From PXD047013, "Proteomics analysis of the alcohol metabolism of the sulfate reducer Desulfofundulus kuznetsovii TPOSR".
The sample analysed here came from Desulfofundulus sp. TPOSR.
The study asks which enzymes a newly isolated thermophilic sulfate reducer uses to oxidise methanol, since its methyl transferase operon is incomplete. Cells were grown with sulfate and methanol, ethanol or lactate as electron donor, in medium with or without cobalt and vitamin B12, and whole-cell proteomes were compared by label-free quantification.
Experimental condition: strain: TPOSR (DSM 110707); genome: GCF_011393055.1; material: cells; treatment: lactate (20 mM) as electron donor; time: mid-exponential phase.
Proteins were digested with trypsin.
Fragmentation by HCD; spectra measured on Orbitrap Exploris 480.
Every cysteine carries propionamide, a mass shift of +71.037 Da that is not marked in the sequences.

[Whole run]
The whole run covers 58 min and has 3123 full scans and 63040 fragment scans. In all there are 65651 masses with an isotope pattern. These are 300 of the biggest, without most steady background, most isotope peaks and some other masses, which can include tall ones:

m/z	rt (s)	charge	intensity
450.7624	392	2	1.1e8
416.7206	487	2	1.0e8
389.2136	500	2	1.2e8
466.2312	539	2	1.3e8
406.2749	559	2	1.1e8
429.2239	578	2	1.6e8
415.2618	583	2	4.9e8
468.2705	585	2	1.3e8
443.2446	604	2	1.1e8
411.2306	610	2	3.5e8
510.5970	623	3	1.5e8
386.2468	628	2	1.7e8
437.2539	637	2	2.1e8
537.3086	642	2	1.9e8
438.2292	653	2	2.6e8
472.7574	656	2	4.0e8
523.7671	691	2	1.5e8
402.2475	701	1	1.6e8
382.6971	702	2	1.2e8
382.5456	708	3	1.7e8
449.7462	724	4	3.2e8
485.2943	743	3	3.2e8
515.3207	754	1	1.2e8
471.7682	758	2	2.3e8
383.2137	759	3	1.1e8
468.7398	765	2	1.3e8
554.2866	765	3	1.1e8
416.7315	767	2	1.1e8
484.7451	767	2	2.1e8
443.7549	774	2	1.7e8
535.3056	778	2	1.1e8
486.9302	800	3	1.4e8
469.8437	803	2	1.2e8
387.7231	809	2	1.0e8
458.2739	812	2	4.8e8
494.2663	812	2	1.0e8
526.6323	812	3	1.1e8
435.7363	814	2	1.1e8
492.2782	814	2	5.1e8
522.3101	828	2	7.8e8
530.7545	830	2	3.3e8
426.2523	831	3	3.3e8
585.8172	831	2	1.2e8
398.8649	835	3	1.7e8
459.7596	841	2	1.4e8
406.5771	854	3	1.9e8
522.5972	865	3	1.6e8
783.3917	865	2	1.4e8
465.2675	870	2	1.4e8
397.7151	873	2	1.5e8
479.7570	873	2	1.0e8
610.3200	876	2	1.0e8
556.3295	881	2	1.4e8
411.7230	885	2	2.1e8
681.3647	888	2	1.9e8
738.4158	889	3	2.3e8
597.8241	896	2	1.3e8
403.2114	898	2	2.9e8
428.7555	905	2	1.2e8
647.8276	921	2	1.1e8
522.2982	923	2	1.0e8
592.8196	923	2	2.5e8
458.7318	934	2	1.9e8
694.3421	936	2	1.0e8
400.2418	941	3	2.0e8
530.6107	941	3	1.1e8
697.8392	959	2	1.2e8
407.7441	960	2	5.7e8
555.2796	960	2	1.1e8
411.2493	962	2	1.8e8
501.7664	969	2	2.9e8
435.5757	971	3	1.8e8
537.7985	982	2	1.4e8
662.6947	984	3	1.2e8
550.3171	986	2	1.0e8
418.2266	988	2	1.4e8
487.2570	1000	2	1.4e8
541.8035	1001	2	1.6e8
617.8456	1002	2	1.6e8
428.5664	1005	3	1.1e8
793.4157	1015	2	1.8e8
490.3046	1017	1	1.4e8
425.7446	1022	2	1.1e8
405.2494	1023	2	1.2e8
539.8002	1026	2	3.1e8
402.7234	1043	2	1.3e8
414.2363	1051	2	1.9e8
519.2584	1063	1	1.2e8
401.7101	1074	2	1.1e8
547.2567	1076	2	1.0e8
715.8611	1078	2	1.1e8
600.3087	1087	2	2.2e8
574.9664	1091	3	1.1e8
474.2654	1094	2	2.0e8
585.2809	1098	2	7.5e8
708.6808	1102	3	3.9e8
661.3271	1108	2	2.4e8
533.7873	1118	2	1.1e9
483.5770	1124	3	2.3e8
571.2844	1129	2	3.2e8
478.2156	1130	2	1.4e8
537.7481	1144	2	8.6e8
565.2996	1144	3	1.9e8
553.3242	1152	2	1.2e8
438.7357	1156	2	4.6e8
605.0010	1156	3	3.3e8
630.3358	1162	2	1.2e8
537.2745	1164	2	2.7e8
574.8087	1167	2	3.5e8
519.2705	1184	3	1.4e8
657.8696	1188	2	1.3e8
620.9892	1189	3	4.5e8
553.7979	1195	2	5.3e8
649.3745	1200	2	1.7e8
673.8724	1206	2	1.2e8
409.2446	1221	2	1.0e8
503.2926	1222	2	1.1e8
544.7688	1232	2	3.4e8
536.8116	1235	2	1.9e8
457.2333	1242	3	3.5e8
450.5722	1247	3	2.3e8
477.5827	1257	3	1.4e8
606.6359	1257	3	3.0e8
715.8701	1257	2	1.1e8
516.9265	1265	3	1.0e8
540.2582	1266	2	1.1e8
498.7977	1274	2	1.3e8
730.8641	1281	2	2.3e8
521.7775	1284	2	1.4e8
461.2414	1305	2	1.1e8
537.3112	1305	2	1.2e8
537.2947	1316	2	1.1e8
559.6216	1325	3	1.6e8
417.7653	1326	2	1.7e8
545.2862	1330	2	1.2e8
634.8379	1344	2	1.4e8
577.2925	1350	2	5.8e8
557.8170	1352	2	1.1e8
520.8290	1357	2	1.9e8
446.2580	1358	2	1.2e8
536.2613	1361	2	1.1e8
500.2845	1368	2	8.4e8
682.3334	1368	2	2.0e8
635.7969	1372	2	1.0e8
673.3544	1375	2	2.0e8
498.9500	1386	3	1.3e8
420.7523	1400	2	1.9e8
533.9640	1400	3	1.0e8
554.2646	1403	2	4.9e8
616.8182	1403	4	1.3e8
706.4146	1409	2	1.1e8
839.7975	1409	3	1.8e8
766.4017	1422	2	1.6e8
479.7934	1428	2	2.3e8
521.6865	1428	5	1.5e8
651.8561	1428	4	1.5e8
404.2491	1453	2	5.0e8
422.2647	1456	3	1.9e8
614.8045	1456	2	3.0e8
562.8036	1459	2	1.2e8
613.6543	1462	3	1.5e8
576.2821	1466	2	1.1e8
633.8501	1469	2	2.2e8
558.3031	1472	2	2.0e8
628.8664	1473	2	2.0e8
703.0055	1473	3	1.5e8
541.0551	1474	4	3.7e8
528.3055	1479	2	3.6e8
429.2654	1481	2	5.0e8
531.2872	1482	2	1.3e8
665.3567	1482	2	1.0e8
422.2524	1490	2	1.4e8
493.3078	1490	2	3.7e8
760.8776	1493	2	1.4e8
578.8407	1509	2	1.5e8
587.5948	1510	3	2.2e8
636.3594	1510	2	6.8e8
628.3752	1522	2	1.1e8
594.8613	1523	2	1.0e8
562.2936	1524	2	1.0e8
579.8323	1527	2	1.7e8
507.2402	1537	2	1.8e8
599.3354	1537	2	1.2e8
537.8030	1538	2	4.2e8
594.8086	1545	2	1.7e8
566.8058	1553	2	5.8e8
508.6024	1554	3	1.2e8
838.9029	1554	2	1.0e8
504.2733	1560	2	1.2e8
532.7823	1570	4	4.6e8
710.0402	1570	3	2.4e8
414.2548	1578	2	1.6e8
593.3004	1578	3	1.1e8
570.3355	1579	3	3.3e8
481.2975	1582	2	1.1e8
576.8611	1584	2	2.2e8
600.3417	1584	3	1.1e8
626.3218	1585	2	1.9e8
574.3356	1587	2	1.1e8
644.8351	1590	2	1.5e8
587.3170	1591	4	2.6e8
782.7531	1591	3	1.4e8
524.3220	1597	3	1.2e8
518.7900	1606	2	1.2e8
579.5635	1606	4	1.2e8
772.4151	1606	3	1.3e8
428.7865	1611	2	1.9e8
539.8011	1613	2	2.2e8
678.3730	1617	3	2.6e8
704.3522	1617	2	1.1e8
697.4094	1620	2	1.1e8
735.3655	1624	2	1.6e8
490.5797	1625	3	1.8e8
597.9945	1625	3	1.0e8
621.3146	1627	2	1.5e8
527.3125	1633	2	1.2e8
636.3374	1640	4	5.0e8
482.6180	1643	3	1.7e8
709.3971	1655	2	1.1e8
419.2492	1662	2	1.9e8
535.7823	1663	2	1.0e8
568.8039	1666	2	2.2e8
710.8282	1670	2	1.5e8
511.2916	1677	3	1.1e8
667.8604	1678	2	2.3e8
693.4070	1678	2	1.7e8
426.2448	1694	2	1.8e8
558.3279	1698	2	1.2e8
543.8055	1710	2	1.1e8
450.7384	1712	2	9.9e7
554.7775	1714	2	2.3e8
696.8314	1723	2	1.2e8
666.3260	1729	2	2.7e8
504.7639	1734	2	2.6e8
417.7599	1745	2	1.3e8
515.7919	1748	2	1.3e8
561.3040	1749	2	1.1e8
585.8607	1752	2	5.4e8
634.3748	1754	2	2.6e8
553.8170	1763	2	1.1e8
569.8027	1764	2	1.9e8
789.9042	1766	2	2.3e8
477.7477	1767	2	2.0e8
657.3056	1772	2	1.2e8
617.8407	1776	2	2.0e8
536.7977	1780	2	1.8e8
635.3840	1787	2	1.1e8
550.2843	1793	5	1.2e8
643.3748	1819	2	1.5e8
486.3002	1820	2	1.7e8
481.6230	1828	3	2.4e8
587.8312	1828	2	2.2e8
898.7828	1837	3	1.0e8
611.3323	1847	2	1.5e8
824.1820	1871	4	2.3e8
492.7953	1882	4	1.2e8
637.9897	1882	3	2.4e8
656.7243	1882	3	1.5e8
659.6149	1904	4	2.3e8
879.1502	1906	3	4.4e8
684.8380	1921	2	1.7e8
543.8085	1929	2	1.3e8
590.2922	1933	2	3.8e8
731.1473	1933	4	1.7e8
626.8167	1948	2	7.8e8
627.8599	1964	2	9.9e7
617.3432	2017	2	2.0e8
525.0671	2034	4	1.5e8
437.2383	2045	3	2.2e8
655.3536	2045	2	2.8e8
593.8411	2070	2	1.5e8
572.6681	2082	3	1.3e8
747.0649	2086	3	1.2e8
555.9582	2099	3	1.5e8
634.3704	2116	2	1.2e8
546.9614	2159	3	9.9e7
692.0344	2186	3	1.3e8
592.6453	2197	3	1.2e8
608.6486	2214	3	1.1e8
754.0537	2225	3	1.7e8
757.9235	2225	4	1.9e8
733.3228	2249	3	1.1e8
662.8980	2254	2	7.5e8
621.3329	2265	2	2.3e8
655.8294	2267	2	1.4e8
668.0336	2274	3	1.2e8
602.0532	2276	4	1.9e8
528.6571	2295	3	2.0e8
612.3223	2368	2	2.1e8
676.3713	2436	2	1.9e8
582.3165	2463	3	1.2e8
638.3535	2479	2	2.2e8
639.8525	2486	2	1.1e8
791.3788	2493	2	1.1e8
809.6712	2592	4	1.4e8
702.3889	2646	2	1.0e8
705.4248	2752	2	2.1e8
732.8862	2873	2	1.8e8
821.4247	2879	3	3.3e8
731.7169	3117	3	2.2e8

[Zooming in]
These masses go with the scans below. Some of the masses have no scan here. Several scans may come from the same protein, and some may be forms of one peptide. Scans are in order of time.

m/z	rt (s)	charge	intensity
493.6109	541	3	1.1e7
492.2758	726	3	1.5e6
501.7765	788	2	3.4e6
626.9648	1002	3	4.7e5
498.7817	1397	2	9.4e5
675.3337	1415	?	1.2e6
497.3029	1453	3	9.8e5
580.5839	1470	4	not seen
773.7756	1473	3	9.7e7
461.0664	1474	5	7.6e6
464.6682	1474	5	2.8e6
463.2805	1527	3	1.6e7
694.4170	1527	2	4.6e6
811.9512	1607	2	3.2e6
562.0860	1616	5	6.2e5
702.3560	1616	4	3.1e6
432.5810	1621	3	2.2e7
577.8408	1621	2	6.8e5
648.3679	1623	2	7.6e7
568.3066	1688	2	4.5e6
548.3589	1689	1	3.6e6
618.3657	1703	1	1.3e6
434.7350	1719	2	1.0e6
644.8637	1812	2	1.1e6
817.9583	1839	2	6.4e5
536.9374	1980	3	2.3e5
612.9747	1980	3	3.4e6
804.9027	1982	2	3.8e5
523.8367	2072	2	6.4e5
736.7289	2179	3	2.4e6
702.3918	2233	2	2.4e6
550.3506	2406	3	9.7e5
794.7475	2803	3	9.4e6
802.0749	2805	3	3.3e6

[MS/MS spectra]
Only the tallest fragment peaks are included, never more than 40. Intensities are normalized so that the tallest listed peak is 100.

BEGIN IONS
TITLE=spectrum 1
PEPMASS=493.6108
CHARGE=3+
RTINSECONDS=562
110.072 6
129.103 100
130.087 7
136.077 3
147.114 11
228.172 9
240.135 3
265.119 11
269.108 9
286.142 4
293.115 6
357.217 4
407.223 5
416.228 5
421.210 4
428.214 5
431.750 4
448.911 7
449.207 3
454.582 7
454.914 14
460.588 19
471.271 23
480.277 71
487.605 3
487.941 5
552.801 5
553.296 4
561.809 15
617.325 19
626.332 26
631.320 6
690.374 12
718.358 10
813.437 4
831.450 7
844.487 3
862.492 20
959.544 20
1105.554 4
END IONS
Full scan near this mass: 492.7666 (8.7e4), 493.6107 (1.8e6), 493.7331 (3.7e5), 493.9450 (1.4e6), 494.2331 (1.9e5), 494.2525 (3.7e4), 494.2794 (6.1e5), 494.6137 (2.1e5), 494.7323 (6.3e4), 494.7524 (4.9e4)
Peptide: VKEYPPERPVHK
Estimated probability: 0.99
Close rivals: none in contention
Marked peaks: immonium H = 110.072; y1-H2O = 129.103; y1-NH3 = 130.087; immonium Y = 136.077; y1 = 147.114; b2 = 228.172; int. EY-CO = 265.119; int. EY = 293.115; b3 = 357.217; int. KEY = 421.210; y7²⁺ = 431.750; y11³⁺ = 460.588; y8-H2O²⁺ = 471.271; y8²⁺ = 480.277; precursor-H2O³⁺ = 487.605; precursor-H2O³⁺ isotope = 487.941; y9-H2O²⁺ = 552.801; y9-NH3²⁺ = 553.296; y9²⁺ = 561.809; y10²⁺ = 626.332; y11²⁺ = 690.374; y7-H2O = 844.487; y7 = 862.492; y8 = 959.544

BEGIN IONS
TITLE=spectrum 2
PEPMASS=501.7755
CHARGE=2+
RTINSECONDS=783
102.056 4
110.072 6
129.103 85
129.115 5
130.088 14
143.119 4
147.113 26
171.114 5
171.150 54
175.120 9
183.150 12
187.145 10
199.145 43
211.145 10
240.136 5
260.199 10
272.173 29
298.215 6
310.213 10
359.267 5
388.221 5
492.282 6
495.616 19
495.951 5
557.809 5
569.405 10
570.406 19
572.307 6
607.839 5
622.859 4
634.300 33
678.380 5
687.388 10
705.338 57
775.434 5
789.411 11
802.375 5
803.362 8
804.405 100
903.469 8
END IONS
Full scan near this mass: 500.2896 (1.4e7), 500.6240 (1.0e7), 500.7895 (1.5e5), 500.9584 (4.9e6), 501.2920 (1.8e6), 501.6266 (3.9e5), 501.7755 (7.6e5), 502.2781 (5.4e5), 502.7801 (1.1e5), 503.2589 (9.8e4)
Peptide: VVVASCTPR
Estimated probability: 0.99
Close rivals: none in contention
Marked peaks: immonium R = 129.115; int. VA-CO = 143.119; int. VA = 171.114; a2 = 171.150; y1 = 175.120; b2 = 199.145; y2 = 272.173; b3 = 298.215; y5 = 634.300; y6 = 705.338; y7 = 804.405; y8 = 903.469

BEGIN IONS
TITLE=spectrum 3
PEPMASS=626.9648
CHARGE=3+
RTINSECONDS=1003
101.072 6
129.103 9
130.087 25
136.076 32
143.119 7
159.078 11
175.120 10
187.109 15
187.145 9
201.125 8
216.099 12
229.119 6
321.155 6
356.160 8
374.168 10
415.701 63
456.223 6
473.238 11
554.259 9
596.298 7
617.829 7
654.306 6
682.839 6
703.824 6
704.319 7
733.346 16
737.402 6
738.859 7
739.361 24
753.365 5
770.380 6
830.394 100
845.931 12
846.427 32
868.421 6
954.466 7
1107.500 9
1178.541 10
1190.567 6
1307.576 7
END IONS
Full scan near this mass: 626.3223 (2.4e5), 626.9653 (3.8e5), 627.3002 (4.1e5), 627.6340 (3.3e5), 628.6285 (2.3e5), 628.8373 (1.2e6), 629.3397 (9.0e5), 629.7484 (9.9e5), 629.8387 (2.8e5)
Peptide: TGSQVVEAGGYPGNYHSR
Estimated probability: 0.99
Close rivals: none in contention
Marked peaks: immonium Q = 101.072; immonium Y = 136.076; b2 = 159.078; y1 = 175.120; int. VE-CO = 201.125; int. SQ = 216.099; int. VE = 229.119; b4-H2O = 356.160; b4 = 374.168; y7²⁺ = 415.701; b5 = 473.238; y10²⁺ = 554.259; y12²⁺ = 654.306; y13²⁺ = 703.824; y6 = 733.346; y14²⁺ = 753.365; y7 = 830.394; b10-H2O = 868.421; y10 = 1107.500; y11 = 1178.541; y12 = 1307.576

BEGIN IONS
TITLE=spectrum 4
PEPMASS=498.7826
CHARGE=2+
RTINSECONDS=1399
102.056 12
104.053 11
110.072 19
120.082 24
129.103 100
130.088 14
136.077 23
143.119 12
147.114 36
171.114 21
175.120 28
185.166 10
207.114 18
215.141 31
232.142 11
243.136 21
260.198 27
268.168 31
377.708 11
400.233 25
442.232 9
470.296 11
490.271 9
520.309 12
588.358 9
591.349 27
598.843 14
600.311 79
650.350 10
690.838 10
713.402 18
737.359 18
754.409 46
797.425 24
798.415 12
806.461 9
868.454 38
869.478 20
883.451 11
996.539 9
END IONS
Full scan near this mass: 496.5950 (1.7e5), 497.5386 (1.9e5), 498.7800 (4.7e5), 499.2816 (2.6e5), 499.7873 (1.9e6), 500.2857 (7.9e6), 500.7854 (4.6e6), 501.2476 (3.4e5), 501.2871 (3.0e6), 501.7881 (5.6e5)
Peptide: KAFFQDLK
Estimated probability: 0.99
Close rivals: none in contention
Marked peaks: immonium F = 120.082; y1-H2O = 129.103; y1-NH3 = 130.088; y1 = 147.114; y4-H2O²⁺ = 243.136; y2 = 260.198; precursor-NH3²⁺ = 490.271; y5 = 650.350; b6 = 737.359; y6 = 797.425; y7 = 868.454

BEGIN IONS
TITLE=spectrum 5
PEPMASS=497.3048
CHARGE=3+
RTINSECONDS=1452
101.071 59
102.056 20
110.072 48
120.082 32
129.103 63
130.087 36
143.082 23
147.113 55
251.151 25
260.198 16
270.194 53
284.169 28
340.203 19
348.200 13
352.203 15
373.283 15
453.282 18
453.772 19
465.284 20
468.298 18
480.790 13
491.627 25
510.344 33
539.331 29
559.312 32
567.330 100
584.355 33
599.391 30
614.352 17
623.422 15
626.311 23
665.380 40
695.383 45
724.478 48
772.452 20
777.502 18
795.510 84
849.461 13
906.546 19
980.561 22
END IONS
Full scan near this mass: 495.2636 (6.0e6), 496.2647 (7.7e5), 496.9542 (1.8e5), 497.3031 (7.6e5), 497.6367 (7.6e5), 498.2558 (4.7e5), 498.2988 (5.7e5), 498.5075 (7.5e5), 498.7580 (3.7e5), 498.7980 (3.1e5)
Peptide: no confident match

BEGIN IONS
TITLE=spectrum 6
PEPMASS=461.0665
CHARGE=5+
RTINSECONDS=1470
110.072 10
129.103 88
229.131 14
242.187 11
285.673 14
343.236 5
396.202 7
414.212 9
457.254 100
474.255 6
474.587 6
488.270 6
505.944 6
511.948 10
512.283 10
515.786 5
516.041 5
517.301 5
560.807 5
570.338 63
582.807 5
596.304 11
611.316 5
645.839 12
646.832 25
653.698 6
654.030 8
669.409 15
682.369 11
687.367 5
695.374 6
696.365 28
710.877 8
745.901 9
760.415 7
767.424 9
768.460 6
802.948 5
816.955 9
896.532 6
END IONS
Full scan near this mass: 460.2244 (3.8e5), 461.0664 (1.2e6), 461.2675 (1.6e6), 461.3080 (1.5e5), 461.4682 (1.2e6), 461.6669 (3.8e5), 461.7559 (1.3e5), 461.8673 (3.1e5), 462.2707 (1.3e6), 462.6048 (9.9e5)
Peptide: IKTPEKELEISHGAVVLAT[Dehydrated]GAR
Estimated probability: 0.85
Close rivals: anything else, probability 0.15
Marked peaks: immonium H = 110.072; y5²⁺ = 229.131; b2 = 242.187; y6²⁺ = 285.673; b3 = 343.236; y5 = 457.254; b13³⁺ = 488.270; b14³⁺ = 511.948; b14³⁺ isotope = 512.283; y11²⁺ = 517.301; y12²⁺ = 560.807; y6 = 570.338; y19³⁺ = 653.698; y19³⁺ isotope = 654.030; y7 = 669.409; y20³⁺ = 687.367; b14²⁺ = 767.424; y16²⁺ = 802.948; b15²⁺ = 816.955; y10 = 896.532

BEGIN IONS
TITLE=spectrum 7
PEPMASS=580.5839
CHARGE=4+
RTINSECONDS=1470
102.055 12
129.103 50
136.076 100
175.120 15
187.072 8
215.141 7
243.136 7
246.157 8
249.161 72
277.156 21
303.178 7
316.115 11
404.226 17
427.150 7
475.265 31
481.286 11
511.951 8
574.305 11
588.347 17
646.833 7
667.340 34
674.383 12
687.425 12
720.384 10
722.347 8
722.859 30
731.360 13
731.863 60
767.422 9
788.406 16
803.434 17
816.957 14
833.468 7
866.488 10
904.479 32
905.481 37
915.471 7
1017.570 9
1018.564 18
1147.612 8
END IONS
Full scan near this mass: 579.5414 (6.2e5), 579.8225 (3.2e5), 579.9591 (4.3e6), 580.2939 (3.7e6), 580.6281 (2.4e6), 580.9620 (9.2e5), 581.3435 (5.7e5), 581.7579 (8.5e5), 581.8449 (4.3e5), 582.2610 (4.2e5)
Compared with scan 6, the neutral mass is about 18.01 Da heavier. The peaks in common include scan 6's b14²⁺, b14³⁺ and b15²⁺. Moved by the same mass: scan 6's y5 to 475.265, y6 to 588.347, y7 to 687.425.
Peptide: IKTPEKELEISHGAVVLATGAR
Estimated probability: 0.90
Close rivals: none in contention
Marked peaks: immonium E = 102.055; y1 = 175.120; y2 = 246.157; y3 = 303.178; y4 = 404.226; y5 = 475.265; b14³⁺ = 511.951; y6 = 588.347; y7 = 687.425; b14²⁺ = 767.422; y16-NH3²⁺ = 803.434; b15²⁺ = 816.957; b16²⁺ = 866.488

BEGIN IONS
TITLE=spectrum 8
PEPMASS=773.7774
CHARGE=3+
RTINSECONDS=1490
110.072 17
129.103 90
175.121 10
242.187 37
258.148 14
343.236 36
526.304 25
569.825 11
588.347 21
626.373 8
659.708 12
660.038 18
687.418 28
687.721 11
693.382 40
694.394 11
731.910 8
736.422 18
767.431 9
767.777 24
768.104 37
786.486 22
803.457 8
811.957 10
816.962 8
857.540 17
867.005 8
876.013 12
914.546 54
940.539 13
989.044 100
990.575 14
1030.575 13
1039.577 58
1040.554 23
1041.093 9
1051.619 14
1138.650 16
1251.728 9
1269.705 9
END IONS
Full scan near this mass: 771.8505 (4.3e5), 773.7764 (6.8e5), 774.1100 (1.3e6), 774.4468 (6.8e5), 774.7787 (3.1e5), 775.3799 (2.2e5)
Same neutral mass as scan 7, at another charge and at about the same time. Recurring here: scan 7's b14²⁺, b15²⁺, y1, y6 and y7.
Peptide: IKTPEKELEISHGAVVLATGAR
Estimated probability: 0.99
Close rivals: none in contention
Marked peaks: immonium H = 110.072; y1 = 175.121; b2 = 242.187; int. EK = 258.148; b3 = 343.236; y11²⁺ = 526.304; y12²⁺ = 569.825; y6 = 588.347; y13²⁺ = 626.373; y19³⁺ = 659.708; y19³⁺ isotope = 660.038; y7 = 687.418; y20³⁺ = 693.382; b12-H2O²⁺ = 694.394; b13²⁺ = 731.910; b14²⁺ = 767.431; precursor-H2O³⁺ = 767.777; precursor-NH3³⁺ = 768.104; y8 = 786.486; y16-NH3²⁺ = 803.457; y16²⁺ = 811.957; b15²⁺ = 816.962; y9 = 857.540; y17-H2O²⁺ = 867.005; y17²⁺ = 876.013; y10 = 914.546; y18²⁺ = 940.539; y19²⁺ = 989.044; y20-H2O²⁺ = 1030.575; y20²⁺ = 1039.577; y11 = 1051.619; y12 = 1138.650; y13 = 1251.728

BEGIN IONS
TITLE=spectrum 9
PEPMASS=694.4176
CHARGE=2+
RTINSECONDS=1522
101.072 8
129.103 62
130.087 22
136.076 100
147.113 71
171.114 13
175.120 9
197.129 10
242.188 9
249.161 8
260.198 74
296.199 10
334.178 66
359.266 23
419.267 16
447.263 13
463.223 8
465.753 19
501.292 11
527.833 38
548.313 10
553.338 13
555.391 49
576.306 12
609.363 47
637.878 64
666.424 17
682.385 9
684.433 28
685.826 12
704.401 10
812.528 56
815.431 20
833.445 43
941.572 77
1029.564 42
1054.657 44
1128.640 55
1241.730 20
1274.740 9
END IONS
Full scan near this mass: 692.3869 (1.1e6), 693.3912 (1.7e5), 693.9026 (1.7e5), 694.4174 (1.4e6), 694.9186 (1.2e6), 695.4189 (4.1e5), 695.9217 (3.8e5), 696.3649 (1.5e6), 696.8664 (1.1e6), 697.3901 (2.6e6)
Peptide: LGYLEKEPVVLK
Estimated probability: 0.99
Close rivals: none in contention
Marked peaks: y1-H2O = 129.103; y1-NH3 = 130.087; immonium Y = 136.076; y1 = 147.113; b2 = 171.114; int. PV = 197.129; y2-H2O = 242.188; y2 = 260.198; int. PVV = 296.199; b3 = 334.178; y3 = 359.266; a4 = 419.267; b4 = 447.263; int. GYLE = 463.223; b8²⁺ = 465.753; y9²⁺ = 527.833; a5 = 548.313; y5 = 555.391; b5 = 576.306; y10²⁺ = 609.363; y11²⁺ = 637.878; y6-H2O = 666.424; y6 = 684.433; b6 = 704.401; y7 = 812.528; b7-H2O = 815.431; b7 = 833.445; y8 = 941.572; b9 = 1029.564; y9 = 1054.657; b10 = 1128.640; b11 = 1241.730; y11 = 1274.740

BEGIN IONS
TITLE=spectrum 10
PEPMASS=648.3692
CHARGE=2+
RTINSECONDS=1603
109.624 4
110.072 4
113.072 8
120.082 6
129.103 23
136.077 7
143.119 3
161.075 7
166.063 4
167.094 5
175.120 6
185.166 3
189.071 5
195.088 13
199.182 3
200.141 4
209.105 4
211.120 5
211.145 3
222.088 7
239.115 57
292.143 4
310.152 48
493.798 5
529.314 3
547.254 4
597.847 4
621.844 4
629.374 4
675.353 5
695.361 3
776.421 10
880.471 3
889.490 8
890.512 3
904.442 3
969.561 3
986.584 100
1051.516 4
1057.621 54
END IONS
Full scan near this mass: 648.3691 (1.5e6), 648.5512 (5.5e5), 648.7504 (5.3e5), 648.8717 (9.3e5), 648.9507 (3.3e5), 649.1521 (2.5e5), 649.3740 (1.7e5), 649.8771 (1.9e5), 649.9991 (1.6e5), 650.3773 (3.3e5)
Peptide: THAPLFQNVLR
Estimated probability: 0.99
Close rivals: none in contention
Marked peaks: immonium H = 110.072; immonium F = 120.082; y1 = 175.120; int. HA = 209.105; a2 = 211.120; int. PL = 211.145; b2 = 239.115; b3-H2O = 292.143; b3 = 310.152; y8²⁺ = 493.798; y9²⁺ = 529.314; y10²⁺ = 597.847; y5 = 629.374; y8-NH3 = 969.561; y8 = 986.584; y9 = 1057.621

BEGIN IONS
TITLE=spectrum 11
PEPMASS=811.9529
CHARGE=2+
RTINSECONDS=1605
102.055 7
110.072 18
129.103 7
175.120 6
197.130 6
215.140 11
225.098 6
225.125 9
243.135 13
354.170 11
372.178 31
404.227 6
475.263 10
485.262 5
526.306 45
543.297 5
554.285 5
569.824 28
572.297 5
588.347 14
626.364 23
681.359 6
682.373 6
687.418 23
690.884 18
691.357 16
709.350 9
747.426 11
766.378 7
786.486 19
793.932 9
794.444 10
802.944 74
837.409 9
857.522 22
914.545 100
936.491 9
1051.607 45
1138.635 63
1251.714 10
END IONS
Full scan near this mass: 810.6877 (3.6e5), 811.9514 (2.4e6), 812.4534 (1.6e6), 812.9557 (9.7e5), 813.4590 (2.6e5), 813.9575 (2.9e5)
Against scan 7, this peptide measures about 696.42 Da lighter. The peaks in common include scan 7's y1, y4, y5, y6 and y7.
Peptide: ELEISHGAVVLATGAR
Estimated probability: 0.99
Close rivals: none in contention
Marked peaks: a1 = 102.055; immonium H = 110.072; y1 = 175.120; a2 = 215.140; int. SH = 225.098; b2-H2O = 225.125; b2 = 243.135; b3-H2O = 354.170; b3 = 372.178; y4 = 404.227; y5 = 475.263; b4 = 485.262; y11²⁺ = 526.306; b5-H2O = 554.285; y12²⁺ = 569.824; b5 = 572.297; y6 = 588.347; y13²⁺ = 626.364; a6 = 681.359; y14-NH3²⁺ = 682.373; y7 = 687.418; y14²⁺ = 690.884; b6 = 709.350; y15²⁺ = 747.426; b7 = 766.378; y8 = 786.486; precursor-H2O²⁺ = 802.944; b8 = 837.409; y9 = 857.522; y10 = 914.545; b9 = 936.491; y11 = 1051.607; y12 = 1138.635; y13 = 1251.714

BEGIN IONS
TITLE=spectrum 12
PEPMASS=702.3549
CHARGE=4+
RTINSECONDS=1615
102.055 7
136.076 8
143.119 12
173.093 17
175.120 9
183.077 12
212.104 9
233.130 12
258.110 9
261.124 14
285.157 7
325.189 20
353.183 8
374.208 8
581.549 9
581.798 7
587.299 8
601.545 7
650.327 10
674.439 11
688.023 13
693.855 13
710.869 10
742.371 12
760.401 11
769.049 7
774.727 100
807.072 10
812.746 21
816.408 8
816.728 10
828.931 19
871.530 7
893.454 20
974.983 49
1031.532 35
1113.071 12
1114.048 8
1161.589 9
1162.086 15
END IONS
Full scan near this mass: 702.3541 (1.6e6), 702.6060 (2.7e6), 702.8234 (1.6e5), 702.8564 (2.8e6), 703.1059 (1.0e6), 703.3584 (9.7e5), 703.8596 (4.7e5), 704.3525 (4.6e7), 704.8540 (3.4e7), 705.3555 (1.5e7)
Peptide: EAGLNPYLYEHVNIREHSSWVHR
Estimated probability: 0.99
Close rivals: none in contention
Marked peaks: a1 = 102.055; immonium Y = 136.076; a2 = 173.093; y1 = 175.120; b2-H2O = 183.077; int. NP = 212.104; int. PY-CO = 233.130; b3 = 258.110; int. PY = 261.124; int. GLN = 285.157; int. LNP = 325.189; b4-H2O = 353.183; int. PYL = 374.208; y15³⁺ = 650.327; y16³⁺ = 688.023; y11²⁺ = 710.869; y17³⁺ = 742.371; y12²⁺ = 760.401; y18³⁺ = 774.727; y19³⁺ = 812.746; y13²⁺ = 828.931; y14²⁺ = 893.454; y15²⁺ = 974.983; y16²⁺ = 1031.532; y17²⁺ = 1113.071; y18²⁺ = 1161.589; y18²⁺ isotope = 1162.086

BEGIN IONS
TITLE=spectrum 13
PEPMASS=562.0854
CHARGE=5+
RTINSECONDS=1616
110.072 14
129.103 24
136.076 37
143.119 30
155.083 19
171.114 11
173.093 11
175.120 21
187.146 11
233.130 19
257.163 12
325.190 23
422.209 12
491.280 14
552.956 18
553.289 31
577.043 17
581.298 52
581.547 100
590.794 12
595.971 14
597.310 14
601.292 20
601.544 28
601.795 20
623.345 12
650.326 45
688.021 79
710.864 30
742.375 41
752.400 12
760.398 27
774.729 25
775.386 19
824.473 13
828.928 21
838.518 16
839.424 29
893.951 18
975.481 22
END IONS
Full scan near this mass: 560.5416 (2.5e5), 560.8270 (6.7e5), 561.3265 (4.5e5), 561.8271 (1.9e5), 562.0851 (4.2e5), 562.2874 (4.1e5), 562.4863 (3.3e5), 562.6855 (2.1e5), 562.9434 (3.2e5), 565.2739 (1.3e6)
Same neutral mass as scan 12, in a different charge state and at about the same time. Recurring here: scan 12's y1, y11²⁺, y12²⁺, y13²⁺, y15³⁺, y16³⁺, y17³⁺ and y18³⁺.
Peptide: EAGLNPYLYEHVNIREHSSWVHR
Estimated probability: 0.90
Close rivals: none in contention
Marked peaks: immonium H = 110.072; immonium Y = 136.076; int. GL-CO = 143.119; int. GL = 171.114; a2 = 173.093; y1 = 175.120; int. LNP = 325.190; y13³⁺ = 552.956; y13³⁺ isotope = 553.289; y14³⁺ = 595.971; y15³⁺ = 650.326; y16³⁺ = 688.021; y11²⁺ = 710.864; y17³⁺ = 742.375; y12²⁺ = 760.398; y18³⁺ = 774.729; y13²⁺ = 828.928

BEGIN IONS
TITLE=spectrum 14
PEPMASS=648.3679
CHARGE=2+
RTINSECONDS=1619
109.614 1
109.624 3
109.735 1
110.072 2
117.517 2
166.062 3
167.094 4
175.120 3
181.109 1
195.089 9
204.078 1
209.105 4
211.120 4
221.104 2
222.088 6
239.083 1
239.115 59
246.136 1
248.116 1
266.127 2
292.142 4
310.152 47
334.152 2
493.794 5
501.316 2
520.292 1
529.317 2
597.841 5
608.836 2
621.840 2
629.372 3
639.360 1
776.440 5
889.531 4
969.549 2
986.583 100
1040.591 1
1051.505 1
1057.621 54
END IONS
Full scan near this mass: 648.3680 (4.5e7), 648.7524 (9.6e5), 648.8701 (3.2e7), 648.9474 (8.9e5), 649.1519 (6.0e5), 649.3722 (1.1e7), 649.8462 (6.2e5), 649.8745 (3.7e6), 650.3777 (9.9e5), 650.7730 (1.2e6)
Same precursor as scan 10 and at about the same time. Recurring here: scan 10's b3, y1, y5, y8, y8²⁺, y9, y9²⁺ and y10²⁺.
Peptide: THAPLFQNVLR
Estimated probability: 0.99
Close rivals: none in contention
Marked peaks: immonium H = 110.072; y1 = 175.120; int. HA-CO = 181.109; int. HA = 209.105; a2 = 211.120; b2-H2O = 221.104; b2 = 239.115; b3-H2O = 292.142; b3 = 310.152; y8²⁺ = 493.794; y4 = 501.316; b5 = 520.292; y9²⁺ = 529.317; y10²⁺ = 597.841; y5 = 629.372; precursor-H2O²⁺ = 639.360; y6 = 776.440; y7 = 889.531; y8-NH3 = 969.549; y8 = 986.583; y9-NH3 = 1040.591; y9 = 1057.621

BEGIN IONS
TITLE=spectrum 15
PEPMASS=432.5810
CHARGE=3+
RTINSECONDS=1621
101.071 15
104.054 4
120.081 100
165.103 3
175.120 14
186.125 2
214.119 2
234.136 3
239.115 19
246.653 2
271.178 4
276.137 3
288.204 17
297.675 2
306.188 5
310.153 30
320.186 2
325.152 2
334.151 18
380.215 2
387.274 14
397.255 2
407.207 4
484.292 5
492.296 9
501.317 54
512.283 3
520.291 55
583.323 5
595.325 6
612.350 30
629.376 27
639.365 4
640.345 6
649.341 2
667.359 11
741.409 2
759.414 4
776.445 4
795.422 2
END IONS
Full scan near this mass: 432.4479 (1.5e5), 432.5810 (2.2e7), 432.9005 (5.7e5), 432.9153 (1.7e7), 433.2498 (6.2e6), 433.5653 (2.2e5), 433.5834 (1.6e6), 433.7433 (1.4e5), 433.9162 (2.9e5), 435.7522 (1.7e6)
Same neutral mass as scan 14, in a different charge state and at about the same time. Recurring here: that scan's b2, b3, b5, y1, y4, y5 and y6.
Peptide: THAPLFQNVLR
Estimated probability: 0.99
Close rivals: none in contention
Marked peaks: immonium Q = 101.071; immonium F = 120.081; y1 = 175.120; int. NV-CO = 186.125; int. NV = 214.119; b2 = 239.115; y2-NH3 = 271.178; int. FQ = 276.137; y2 = 288.204; b3 = 310.153; y6-NH3²⁺ = 380.215; y3 = 387.274; b4 = 407.207; y4-NH3 = 484.292; a5 = 492.296; y4 = 501.317; b5 = 520.291; y5-NH3 = 612.350; y5 = 629.376; a6 = 639.365; b6 = 667.359; y6-NH3 = 759.414; y6 = 776.445; b7 = 795.422

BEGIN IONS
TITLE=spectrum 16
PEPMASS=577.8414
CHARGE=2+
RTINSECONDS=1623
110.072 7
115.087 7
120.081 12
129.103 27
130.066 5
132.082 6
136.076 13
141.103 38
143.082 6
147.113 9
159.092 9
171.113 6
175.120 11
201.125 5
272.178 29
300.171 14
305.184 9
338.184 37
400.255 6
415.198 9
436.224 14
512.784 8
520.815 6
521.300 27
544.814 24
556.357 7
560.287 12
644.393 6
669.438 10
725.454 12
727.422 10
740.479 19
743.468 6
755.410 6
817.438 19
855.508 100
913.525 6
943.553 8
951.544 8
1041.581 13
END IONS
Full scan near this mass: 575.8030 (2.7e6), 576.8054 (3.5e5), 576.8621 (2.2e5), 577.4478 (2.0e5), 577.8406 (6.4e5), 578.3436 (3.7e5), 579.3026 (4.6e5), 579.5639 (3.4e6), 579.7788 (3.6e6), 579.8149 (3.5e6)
Peptide: LWDALRPVGK
Estimated probability: 0.99
Close rivals: none in contention
Marked peaks: y1-H2O = 129.103; y1 = 147.113; immonium W = 159.092; a2 = 272.178; b2 = 300.171; y4 = 400.255; b3 = 415.198; y9-NH3²⁺ = 512.784; y9²⁺ = 521.300; y5 = 556.357; y6 = 669.438; a6 = 727.422; y7 = 740.479; b6 = 755.410; y8 = 855.508; b8 = 951.544; y9 = 1041.581

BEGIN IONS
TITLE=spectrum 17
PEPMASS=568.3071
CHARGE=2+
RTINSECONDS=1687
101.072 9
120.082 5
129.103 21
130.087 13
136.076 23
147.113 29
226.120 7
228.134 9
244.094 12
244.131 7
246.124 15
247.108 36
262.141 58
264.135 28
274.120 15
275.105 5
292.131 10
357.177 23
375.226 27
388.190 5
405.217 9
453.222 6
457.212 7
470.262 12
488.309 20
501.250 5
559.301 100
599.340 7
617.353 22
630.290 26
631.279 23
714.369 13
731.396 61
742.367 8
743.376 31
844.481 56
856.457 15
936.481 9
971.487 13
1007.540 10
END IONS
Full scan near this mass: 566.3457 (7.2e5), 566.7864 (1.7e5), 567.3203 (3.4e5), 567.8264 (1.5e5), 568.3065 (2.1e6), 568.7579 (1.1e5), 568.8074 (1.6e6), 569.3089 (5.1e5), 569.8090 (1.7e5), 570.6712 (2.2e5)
Peptide: QYLNELIDK
Estimated probability: 0.99
Close rivals: none in contention
Marked peaks: a1 = 101.072; y1-H2O = 129.103; y1-NH3 = 130.087; immonium Y = 136.076; y1 = 147.113; int. LN = 228.134; int. NE = 244.094; y2-H2O = 244.131; y2 = 262.141; a2 = 264.135; b2-H2O = 274.120; b2-NH3 = 275.105; b2 = 292.131; int. LNE = 357.177; y3 = 375.226; b3-NH3 = 388.190; b3 = 405.217; int. LNEL = 470.262; y4 = 488.309; b4-H2O = 501.250; precursor-H2O²⁺ = 559.301; y5-H2O = 599.340; y5 = 617.353; b5-H2O = 630.290; b5-NH3 = 631.279; y6-NH3 = 714.369; y6 = 731.396; b6-H2O = 743.376; y7 = 844.481; b7-H2O = 856.457; b8-H2O = 971.487; y8 = 1007.540

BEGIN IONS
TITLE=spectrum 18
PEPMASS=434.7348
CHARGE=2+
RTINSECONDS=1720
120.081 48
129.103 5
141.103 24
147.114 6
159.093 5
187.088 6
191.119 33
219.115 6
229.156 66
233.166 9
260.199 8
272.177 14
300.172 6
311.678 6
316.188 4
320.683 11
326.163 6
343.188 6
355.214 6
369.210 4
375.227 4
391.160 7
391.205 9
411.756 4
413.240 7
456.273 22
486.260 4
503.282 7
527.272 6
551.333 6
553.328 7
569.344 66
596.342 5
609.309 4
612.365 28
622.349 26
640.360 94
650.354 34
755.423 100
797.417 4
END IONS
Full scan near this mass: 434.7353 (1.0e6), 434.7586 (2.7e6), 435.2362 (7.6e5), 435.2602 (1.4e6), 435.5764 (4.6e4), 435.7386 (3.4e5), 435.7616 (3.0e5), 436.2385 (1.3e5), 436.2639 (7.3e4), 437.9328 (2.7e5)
Relative to scan 4, the neutral mass is about 128.10 Da lighter. Recurring here: scan 4's y1, y2, y5 and y6.
Peptide: AFFQDLK
Estimated probability: 0.99
Close rivals: none in contention
Marked peaks: immonium F = 120.081; y1-H2O = 129.103; y1 = 147.114; a2 = 191.119; b2 = 219.115; y2 = 260.199; y3 = 375.227; y4-NH3 = 486.260; y4 = 503.282; y5 = 650.354; y6 = 797.417

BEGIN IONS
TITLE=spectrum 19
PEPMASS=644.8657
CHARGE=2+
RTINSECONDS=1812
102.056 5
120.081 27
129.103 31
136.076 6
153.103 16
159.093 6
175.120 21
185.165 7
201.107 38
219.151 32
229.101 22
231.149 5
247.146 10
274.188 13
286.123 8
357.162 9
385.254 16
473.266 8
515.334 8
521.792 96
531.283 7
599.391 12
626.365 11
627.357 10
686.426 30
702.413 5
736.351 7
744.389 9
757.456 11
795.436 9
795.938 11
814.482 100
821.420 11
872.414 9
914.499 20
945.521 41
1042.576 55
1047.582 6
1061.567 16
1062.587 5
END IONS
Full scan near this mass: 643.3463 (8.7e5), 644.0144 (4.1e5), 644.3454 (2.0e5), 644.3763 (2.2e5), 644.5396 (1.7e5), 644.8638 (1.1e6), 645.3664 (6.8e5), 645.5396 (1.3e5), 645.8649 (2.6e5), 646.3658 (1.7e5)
Peptide: no reliable match

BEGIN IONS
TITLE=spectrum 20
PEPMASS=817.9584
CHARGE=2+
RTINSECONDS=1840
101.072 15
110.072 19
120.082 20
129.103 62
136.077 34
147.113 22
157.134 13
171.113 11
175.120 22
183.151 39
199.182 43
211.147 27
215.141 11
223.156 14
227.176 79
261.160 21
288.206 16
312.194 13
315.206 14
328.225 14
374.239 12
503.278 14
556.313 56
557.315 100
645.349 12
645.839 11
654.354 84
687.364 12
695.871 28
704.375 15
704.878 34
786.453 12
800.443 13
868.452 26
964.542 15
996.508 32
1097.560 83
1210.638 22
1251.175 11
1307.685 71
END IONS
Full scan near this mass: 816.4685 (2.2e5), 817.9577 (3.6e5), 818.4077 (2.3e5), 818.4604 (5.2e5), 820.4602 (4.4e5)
Peptide: LLTPITQTYTEINK
Estimated probability: 0.99
Close rivals: none in contention
Marked peaks: immonium Q = 101.072; y1-H2O = 129.103; immonium Y = 136.077; y1 = 147.113; int. PI-CO = 183.151; a2 = 199.182; int. PI = 211.147; int. LT = 215.141; b2 = 227.176; y2 = 261.160; int. LTP = 312.194; b3 = 328.225; y3 = 374.239; y4 = 503.278; y11-H2O²⁺ = 645.349; y11-NH3²⁺ = 645.839; y11²⁺ = 654.354; y12-H2O²⁺ = 695.871; y12²⁺ = 704.878; y7 = 868.452; y8 = 996.508; y9 = 1097.560; y10 = 1210.638; y11 = 1307.685

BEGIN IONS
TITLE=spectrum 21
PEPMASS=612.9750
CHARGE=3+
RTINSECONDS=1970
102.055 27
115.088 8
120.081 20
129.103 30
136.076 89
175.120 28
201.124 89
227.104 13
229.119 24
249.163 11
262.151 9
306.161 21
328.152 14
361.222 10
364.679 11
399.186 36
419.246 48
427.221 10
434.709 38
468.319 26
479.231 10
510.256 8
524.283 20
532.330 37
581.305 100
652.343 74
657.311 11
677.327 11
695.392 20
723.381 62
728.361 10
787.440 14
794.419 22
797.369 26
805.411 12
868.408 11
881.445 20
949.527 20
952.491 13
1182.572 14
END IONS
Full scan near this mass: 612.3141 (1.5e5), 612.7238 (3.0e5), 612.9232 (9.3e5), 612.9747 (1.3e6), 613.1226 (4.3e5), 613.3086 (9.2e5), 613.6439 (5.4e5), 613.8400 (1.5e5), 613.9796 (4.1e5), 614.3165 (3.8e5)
Peptide: DIPETVTEASAAAGYVSR
Estimated probability: 0.99
Close rivals: none in contention
Marked peaks: immonium E = 102.055; immonium Y = 136.076; y1 = 175.120; a2 = 201.124; int. PE = 227.104; b2 = 229.119; y2 = 262.151; int. PET = 328.152; y3 = 361.222; int. PETV = 427.221; y4 = 524.283; y5 = 581.305; y6 = 652.343; int. PETVTE = 657.311; y7 = 723.381; y8 = 794.419; y9 = 881.445; y10 = 952.491; y12 = 1182.572

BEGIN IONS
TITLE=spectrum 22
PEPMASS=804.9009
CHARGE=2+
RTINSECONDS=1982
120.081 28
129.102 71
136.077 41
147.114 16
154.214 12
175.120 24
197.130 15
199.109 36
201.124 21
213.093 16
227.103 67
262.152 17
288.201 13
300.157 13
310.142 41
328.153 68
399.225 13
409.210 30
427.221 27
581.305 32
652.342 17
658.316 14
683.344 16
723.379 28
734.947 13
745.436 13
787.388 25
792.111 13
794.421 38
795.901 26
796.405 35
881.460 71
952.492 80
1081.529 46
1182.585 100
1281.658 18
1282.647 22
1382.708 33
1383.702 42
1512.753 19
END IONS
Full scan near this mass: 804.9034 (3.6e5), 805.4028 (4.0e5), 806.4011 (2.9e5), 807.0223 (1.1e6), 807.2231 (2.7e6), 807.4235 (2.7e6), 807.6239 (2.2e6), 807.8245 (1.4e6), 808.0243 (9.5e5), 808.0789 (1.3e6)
Against scan 21, this peptide measures about 228.12 Da lighter. Shared peaks include scan 21's y2, y5, y6, y7, y8, y9, y10 and y12.
Peptide: PETVTEASAAAGYVSR
Estimated probability: 0.99
Close rivals: none in contention
Marked peaks: immonium Y = 136.077; y1 = 175.120; a2 = 199.109; int. TV = 201.124; b2 = 227.103; y2 = 262.152; a3 = 300.157; b3-H2O = 310.142; b3 = 328.153; a4 = 399.225; b4-H2O = 409.210; b4 = 427.221; y5 = 581.305; y6 = 652.342; y14-NH3²⁺ = 683.344; y7 = 723.379; y8 = 794.421; precursor-H2O²⁺ = 795.901; precursor-NH3²⁺ = 796.405; y9 = 881.460; y10 = 952.492; y11 = 1081.529; y12 = 1182.585; y13 = 1281.658; y14 = 1382.708; y14 isotope = 1383.702

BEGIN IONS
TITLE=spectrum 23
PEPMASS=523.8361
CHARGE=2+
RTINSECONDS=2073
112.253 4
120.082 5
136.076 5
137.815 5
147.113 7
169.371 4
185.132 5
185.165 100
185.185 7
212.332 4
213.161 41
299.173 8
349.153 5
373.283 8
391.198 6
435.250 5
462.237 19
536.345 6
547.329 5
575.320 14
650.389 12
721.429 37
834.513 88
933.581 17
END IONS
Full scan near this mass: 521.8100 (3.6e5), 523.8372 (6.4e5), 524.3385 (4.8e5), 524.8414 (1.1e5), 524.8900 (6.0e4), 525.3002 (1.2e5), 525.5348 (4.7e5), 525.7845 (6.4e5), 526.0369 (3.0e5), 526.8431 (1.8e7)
Peptide: IVIANYLLK
Estimated probability: 0.99
Close rivals: none in contention
Marked peaks: immonium Y = 136.076; y1 = 147.113; a2 = 185.165; b2 = 213.161; int. IAN = 299.173; int. ANY = 349.153; y3 = 373.283; int. NYL = 391.198; int. IANY = 462.237; y4 = 536.345; y5 = 650.389; y6 = 721.429; y7 = 834.513; y8 = 933.581

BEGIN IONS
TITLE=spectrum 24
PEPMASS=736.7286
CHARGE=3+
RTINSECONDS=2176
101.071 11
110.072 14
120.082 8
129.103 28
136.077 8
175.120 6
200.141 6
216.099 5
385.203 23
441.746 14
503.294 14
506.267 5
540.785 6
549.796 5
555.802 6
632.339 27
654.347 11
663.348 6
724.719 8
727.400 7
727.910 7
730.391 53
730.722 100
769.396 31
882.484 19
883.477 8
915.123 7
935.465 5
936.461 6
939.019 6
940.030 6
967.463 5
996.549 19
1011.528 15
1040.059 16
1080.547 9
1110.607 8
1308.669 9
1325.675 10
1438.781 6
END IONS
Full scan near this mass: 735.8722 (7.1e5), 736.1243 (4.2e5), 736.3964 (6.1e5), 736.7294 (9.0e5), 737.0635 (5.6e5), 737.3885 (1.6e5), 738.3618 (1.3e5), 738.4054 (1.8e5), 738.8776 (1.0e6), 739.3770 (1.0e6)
Peptide: HRGVTAFIVEKDTPGFTFGK selected as M+1
Estimated probability: 0.45
Close rivals: anything else, probability 0.55
Marked peaks: immonium H = 110.072; immonium F = 120.082; y1-H2O = 129.103; b7²⁺ = 385.203; b8²⁺ = 441.746; b10²⁺ = 555.802; y12-H2O²⁺ = 654.347; y12²⁺ = 663.348; precursor-H2O³⁺ = 730.391; precursor-NH3³⁺ = 730.722; b7 = 769.396; b8 = 882.484; y10-NH3 = 1080.547; b10 = 1110.607; y12-NH3 = 1308.669; y12 = 1325.675; y13 = 1438.781

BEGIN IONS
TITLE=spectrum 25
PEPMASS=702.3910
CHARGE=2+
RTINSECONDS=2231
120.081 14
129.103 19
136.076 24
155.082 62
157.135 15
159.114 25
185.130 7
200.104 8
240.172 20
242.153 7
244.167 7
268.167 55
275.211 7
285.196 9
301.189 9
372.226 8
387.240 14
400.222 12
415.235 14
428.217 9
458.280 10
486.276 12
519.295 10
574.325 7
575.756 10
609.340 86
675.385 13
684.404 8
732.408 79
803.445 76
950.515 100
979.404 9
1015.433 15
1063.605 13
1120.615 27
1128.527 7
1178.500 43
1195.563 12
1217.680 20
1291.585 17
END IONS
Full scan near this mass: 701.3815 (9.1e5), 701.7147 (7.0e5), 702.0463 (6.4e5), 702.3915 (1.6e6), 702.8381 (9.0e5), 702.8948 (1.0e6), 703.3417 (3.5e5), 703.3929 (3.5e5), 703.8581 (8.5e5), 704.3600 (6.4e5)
Peptide: SVPGIFAGGVFAGPK
Estimated probability: 0.99
Close rivals: none in contention
Marked peaks: immonium F = 120.081; y1-H2O = 129.103; int. PG = 155.082; a2 = 159.114; y2 = 244.167; int. PGI = 268.167; y3 = 301.189; y4 = 372.226; int. PGIF = 415.235; int. PGIFA = 486.276; y5 = 519.295; y13²⁺ = 609.340; y7 = 675.385; y8 = 732.408; y9 = 803.445; y10 = 950.515; y11 = 1063.605; y12 = 1120.615; y13 = 1217.680

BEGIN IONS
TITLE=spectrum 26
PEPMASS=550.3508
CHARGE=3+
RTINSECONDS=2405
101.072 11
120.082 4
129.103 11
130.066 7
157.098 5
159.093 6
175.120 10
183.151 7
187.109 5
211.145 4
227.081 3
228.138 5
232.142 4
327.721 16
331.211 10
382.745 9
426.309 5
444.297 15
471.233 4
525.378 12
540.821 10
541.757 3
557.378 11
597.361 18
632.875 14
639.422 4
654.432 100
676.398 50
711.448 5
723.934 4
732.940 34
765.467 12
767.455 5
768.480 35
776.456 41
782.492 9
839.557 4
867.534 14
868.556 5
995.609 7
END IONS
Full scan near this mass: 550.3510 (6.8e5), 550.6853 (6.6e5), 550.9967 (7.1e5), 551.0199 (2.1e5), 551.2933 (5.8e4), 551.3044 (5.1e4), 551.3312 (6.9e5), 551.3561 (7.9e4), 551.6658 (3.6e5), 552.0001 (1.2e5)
Peptide: KLALVWGVQPLLVGR
Estimated probability: 0.99
Close rivals: none in contention
Marked peaks: immonium Q = 101.072; int. GV-CO = 129.103; int. GV = 157.098; immonium W = 159.093; y1 = 175.120; int. PL-CO = 183.151; int. PL = 211.145; int. VQ = 228.138; y2 = 232.142; y6²⁺ = 327.721; y3 = 331.211; b4 = 426.309; y4 = 444.297; b5 = 525.378; y5 = 557.378; y6 = 654.432; y7-NH3 = 765.467; b7 = 768.480; y7 = 782.492; b9 = 995.609

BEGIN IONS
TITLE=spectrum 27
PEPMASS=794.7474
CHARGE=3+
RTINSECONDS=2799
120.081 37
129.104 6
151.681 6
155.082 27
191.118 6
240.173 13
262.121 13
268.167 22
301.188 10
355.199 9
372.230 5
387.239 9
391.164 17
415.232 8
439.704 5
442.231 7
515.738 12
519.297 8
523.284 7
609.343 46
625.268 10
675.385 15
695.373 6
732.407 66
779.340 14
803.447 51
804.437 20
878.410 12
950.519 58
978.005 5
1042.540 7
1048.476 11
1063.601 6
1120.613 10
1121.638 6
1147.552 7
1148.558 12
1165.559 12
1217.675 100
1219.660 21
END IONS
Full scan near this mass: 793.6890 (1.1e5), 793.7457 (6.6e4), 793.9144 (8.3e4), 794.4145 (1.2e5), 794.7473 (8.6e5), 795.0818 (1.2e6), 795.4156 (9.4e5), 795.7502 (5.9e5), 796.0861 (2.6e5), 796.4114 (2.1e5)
Relative to scan 25, the neutral mass is about 978.45 Da heavier. The peaks in common include scan 25's y7, y8, y9, y10, y11, y12, y13 and y13²⁺.
Peptide: FNEFSPGVTSVPGIFAGGVFAGPK
Estimated probability: 0.99
Close rivals: none in contention
Marked peaks: immonium F = 120.081; y1-H2O = 129.104; int. PG = 155.082; b2 = 262.121; int. PGI = 268.167; y3 = 301.188; y4-NH3 = 355.199; y4 = 372.230; b3 = 391.164; int. PGVTS = 442.231; y5 = 519.297; y13²⁺ = 609.343; b5 = 625.268; y7 = 675.385; y8 = 732.407; b7 = 779.340; y9 = 803.447; b8 = 878.410; y10 = 950.519; b10-H2O = 1048.476; y11 = 1063.601; y12 = 1120.613; b11-H2O = 1147.552; b11 = 1165.559; y13 = 1217.675

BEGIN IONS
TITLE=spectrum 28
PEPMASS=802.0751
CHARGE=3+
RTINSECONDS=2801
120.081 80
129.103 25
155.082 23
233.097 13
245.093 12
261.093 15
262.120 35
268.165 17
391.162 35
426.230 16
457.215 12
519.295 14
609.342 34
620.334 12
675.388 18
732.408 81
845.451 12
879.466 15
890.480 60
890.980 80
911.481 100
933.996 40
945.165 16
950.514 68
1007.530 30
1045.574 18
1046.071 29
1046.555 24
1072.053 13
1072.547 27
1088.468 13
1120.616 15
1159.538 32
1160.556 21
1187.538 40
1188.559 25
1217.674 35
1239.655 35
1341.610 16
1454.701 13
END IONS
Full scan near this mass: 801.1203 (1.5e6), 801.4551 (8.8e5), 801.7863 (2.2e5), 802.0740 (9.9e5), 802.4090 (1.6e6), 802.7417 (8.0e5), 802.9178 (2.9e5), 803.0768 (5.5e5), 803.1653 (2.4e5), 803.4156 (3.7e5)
Peptide: unidentified

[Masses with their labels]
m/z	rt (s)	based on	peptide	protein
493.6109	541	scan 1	VKEYPPERPVHK	NADPH-dependent glutamate synthase beta chain (A0A1M6CWT1)
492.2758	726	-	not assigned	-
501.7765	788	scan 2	VVVASCTPR	NADPH-dependent glutamate synthase beta chain (A0A1M6CWT1)
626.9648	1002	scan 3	TGSQVVEAGGYPGNYHSR	NADPH-dependent glutamate synthase beta chain (A0A1M6CWT1)
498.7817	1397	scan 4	KAFFQDLK	Putative redox protein (A0A1M6BCE9)
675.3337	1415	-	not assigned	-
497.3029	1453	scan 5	not assigned	-
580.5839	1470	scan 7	IKTPEKELEISHGAVVLATGAR	NADPH-dependent glutamate synthase beta chain (A0A1M6CWT1)
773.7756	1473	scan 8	IKTPEKELEISHGAVVLATGAR	NADPH-dependent glutamate synthase beta chain (A0A1M6CWT1)
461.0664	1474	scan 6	IKTPEKELEISHGAVVLAT[Dehydrated]GAR	NADPH-dependent glutamate synthase beta chain (A0A1M6CWT1)
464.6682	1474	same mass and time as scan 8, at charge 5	IKTPEKELEISHGAVVLATGAR	NADPH-dependent glutamate synthase beta chain (A0A1M6CWT1)
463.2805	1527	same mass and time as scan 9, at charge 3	LGYLEKEPVVLK	Pyruvate kinase (A0A1M6K6L6)
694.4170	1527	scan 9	LGYLEKEPVVLK	Pyruvate kinase (A0A1M6K6L6)
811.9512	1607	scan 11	ELEISHGAVVLATGAR	NADPH-dependent glutamate synthase beta chain (A0A1M6CWT1)
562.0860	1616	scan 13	EAGLNPYLYEHVNIREHSSWVHR	NADPH-dependent glutamate synthase beta chain (A0A1M6CWT1)
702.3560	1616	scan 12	EAGLNPYLYEHVNIREHSSWVHR	NADPH-dependent glutamate synthase beta chain (A0A1M6CWT1)
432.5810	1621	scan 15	THAPLFQNVLR	NADPH-dependent glutamate synthase beta chain (A0A1M6CWT1)
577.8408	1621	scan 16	LWDALRPVGK	Sporulation-control protein (A0A1M6CIJ0)
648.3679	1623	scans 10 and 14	THAPLFQNVLR	NADPH-dependent glutamate synthase beta chain (A0A1M6CWT1)
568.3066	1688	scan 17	QYLNELIDK	NADPH-dependent glutamate synthase beta chain (A0A1M6CWT1)
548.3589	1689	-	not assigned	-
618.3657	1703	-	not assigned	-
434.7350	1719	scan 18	AFFQDLK	Putative redox protein (A0A1M6BCE9)
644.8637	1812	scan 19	not assigned	-
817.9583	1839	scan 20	LLTPITQTYTEINK	NADPH-dependent glutamate synthase beta chain (A0A1M6CWT1)
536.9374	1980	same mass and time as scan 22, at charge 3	PETVTEASAAAGYVSR	NADPH-dependent glutamate synthase beta chain (A0A1M6CWT1)
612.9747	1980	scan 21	DIPETVTEASAAAGYVSR	NADPH-dependent glutamate synthase beta chain (A0A1M6CWT1)
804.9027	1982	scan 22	PETVTEASAAAGYVSR	NADPH-dependent glutamate synthase beta chain (A0A1M6CWT1)
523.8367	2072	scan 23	IVIANYLLK	Acyl-CoA dehydrogenase (A0A6N7IUG0)
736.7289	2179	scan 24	HRGVTAFIVEKDTPGFTFGK selected as M+1 (only a guess)	Acyl-CoA dehydrogenase (A0A6N7IUG0), if the peptide is right
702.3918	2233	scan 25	SVPGIFAGGVFAGPK	NADPH-dependent glutamate synthase beta chain (A0A1M6CWT1)
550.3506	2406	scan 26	KLALVWGVQPLLVGR	Pyruvate kinase (A0A1M6K6L6)
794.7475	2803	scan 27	FNEFSPGVTSVPGIFAGGVFAGPK	NADPH-dependent glutamate synthase beta chain (A0A1M6CWT1)
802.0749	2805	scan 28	not assigned	-

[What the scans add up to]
- Scans 1, 2, 3, 6, 7, 8, 10, 11, 12, 13, 14, 15, 17, 20, 21, 22, 25 and 27: 13 peptides of NADPH-dependent glutamate synthase beta chain (SAMN02745219_00786, A0A1M6CWT1, Desulfofundulus thermosubterraneus). These scans cover residues 855-896, 908-919, 984-1026, 1049-1062, 1114-1122 and 1133-1172 of its 1176 residues.
- Scans 4 and 18: 2 peptides of Putative redox protein (SAMN02745219_00379, A0A1M6BCE9, Desulfofundulus thermosubterraneus). These scans cover residues 175-182 of its 261 residues.
- Scans 9 and 26: 2 peptides of Pyruvate kinase (SAMN02745219_02798, A0A1M6K6L6, Desulfofundulus thermosubterraneus). These scans cover residues 74-85 and 407-421 of its 583 residues.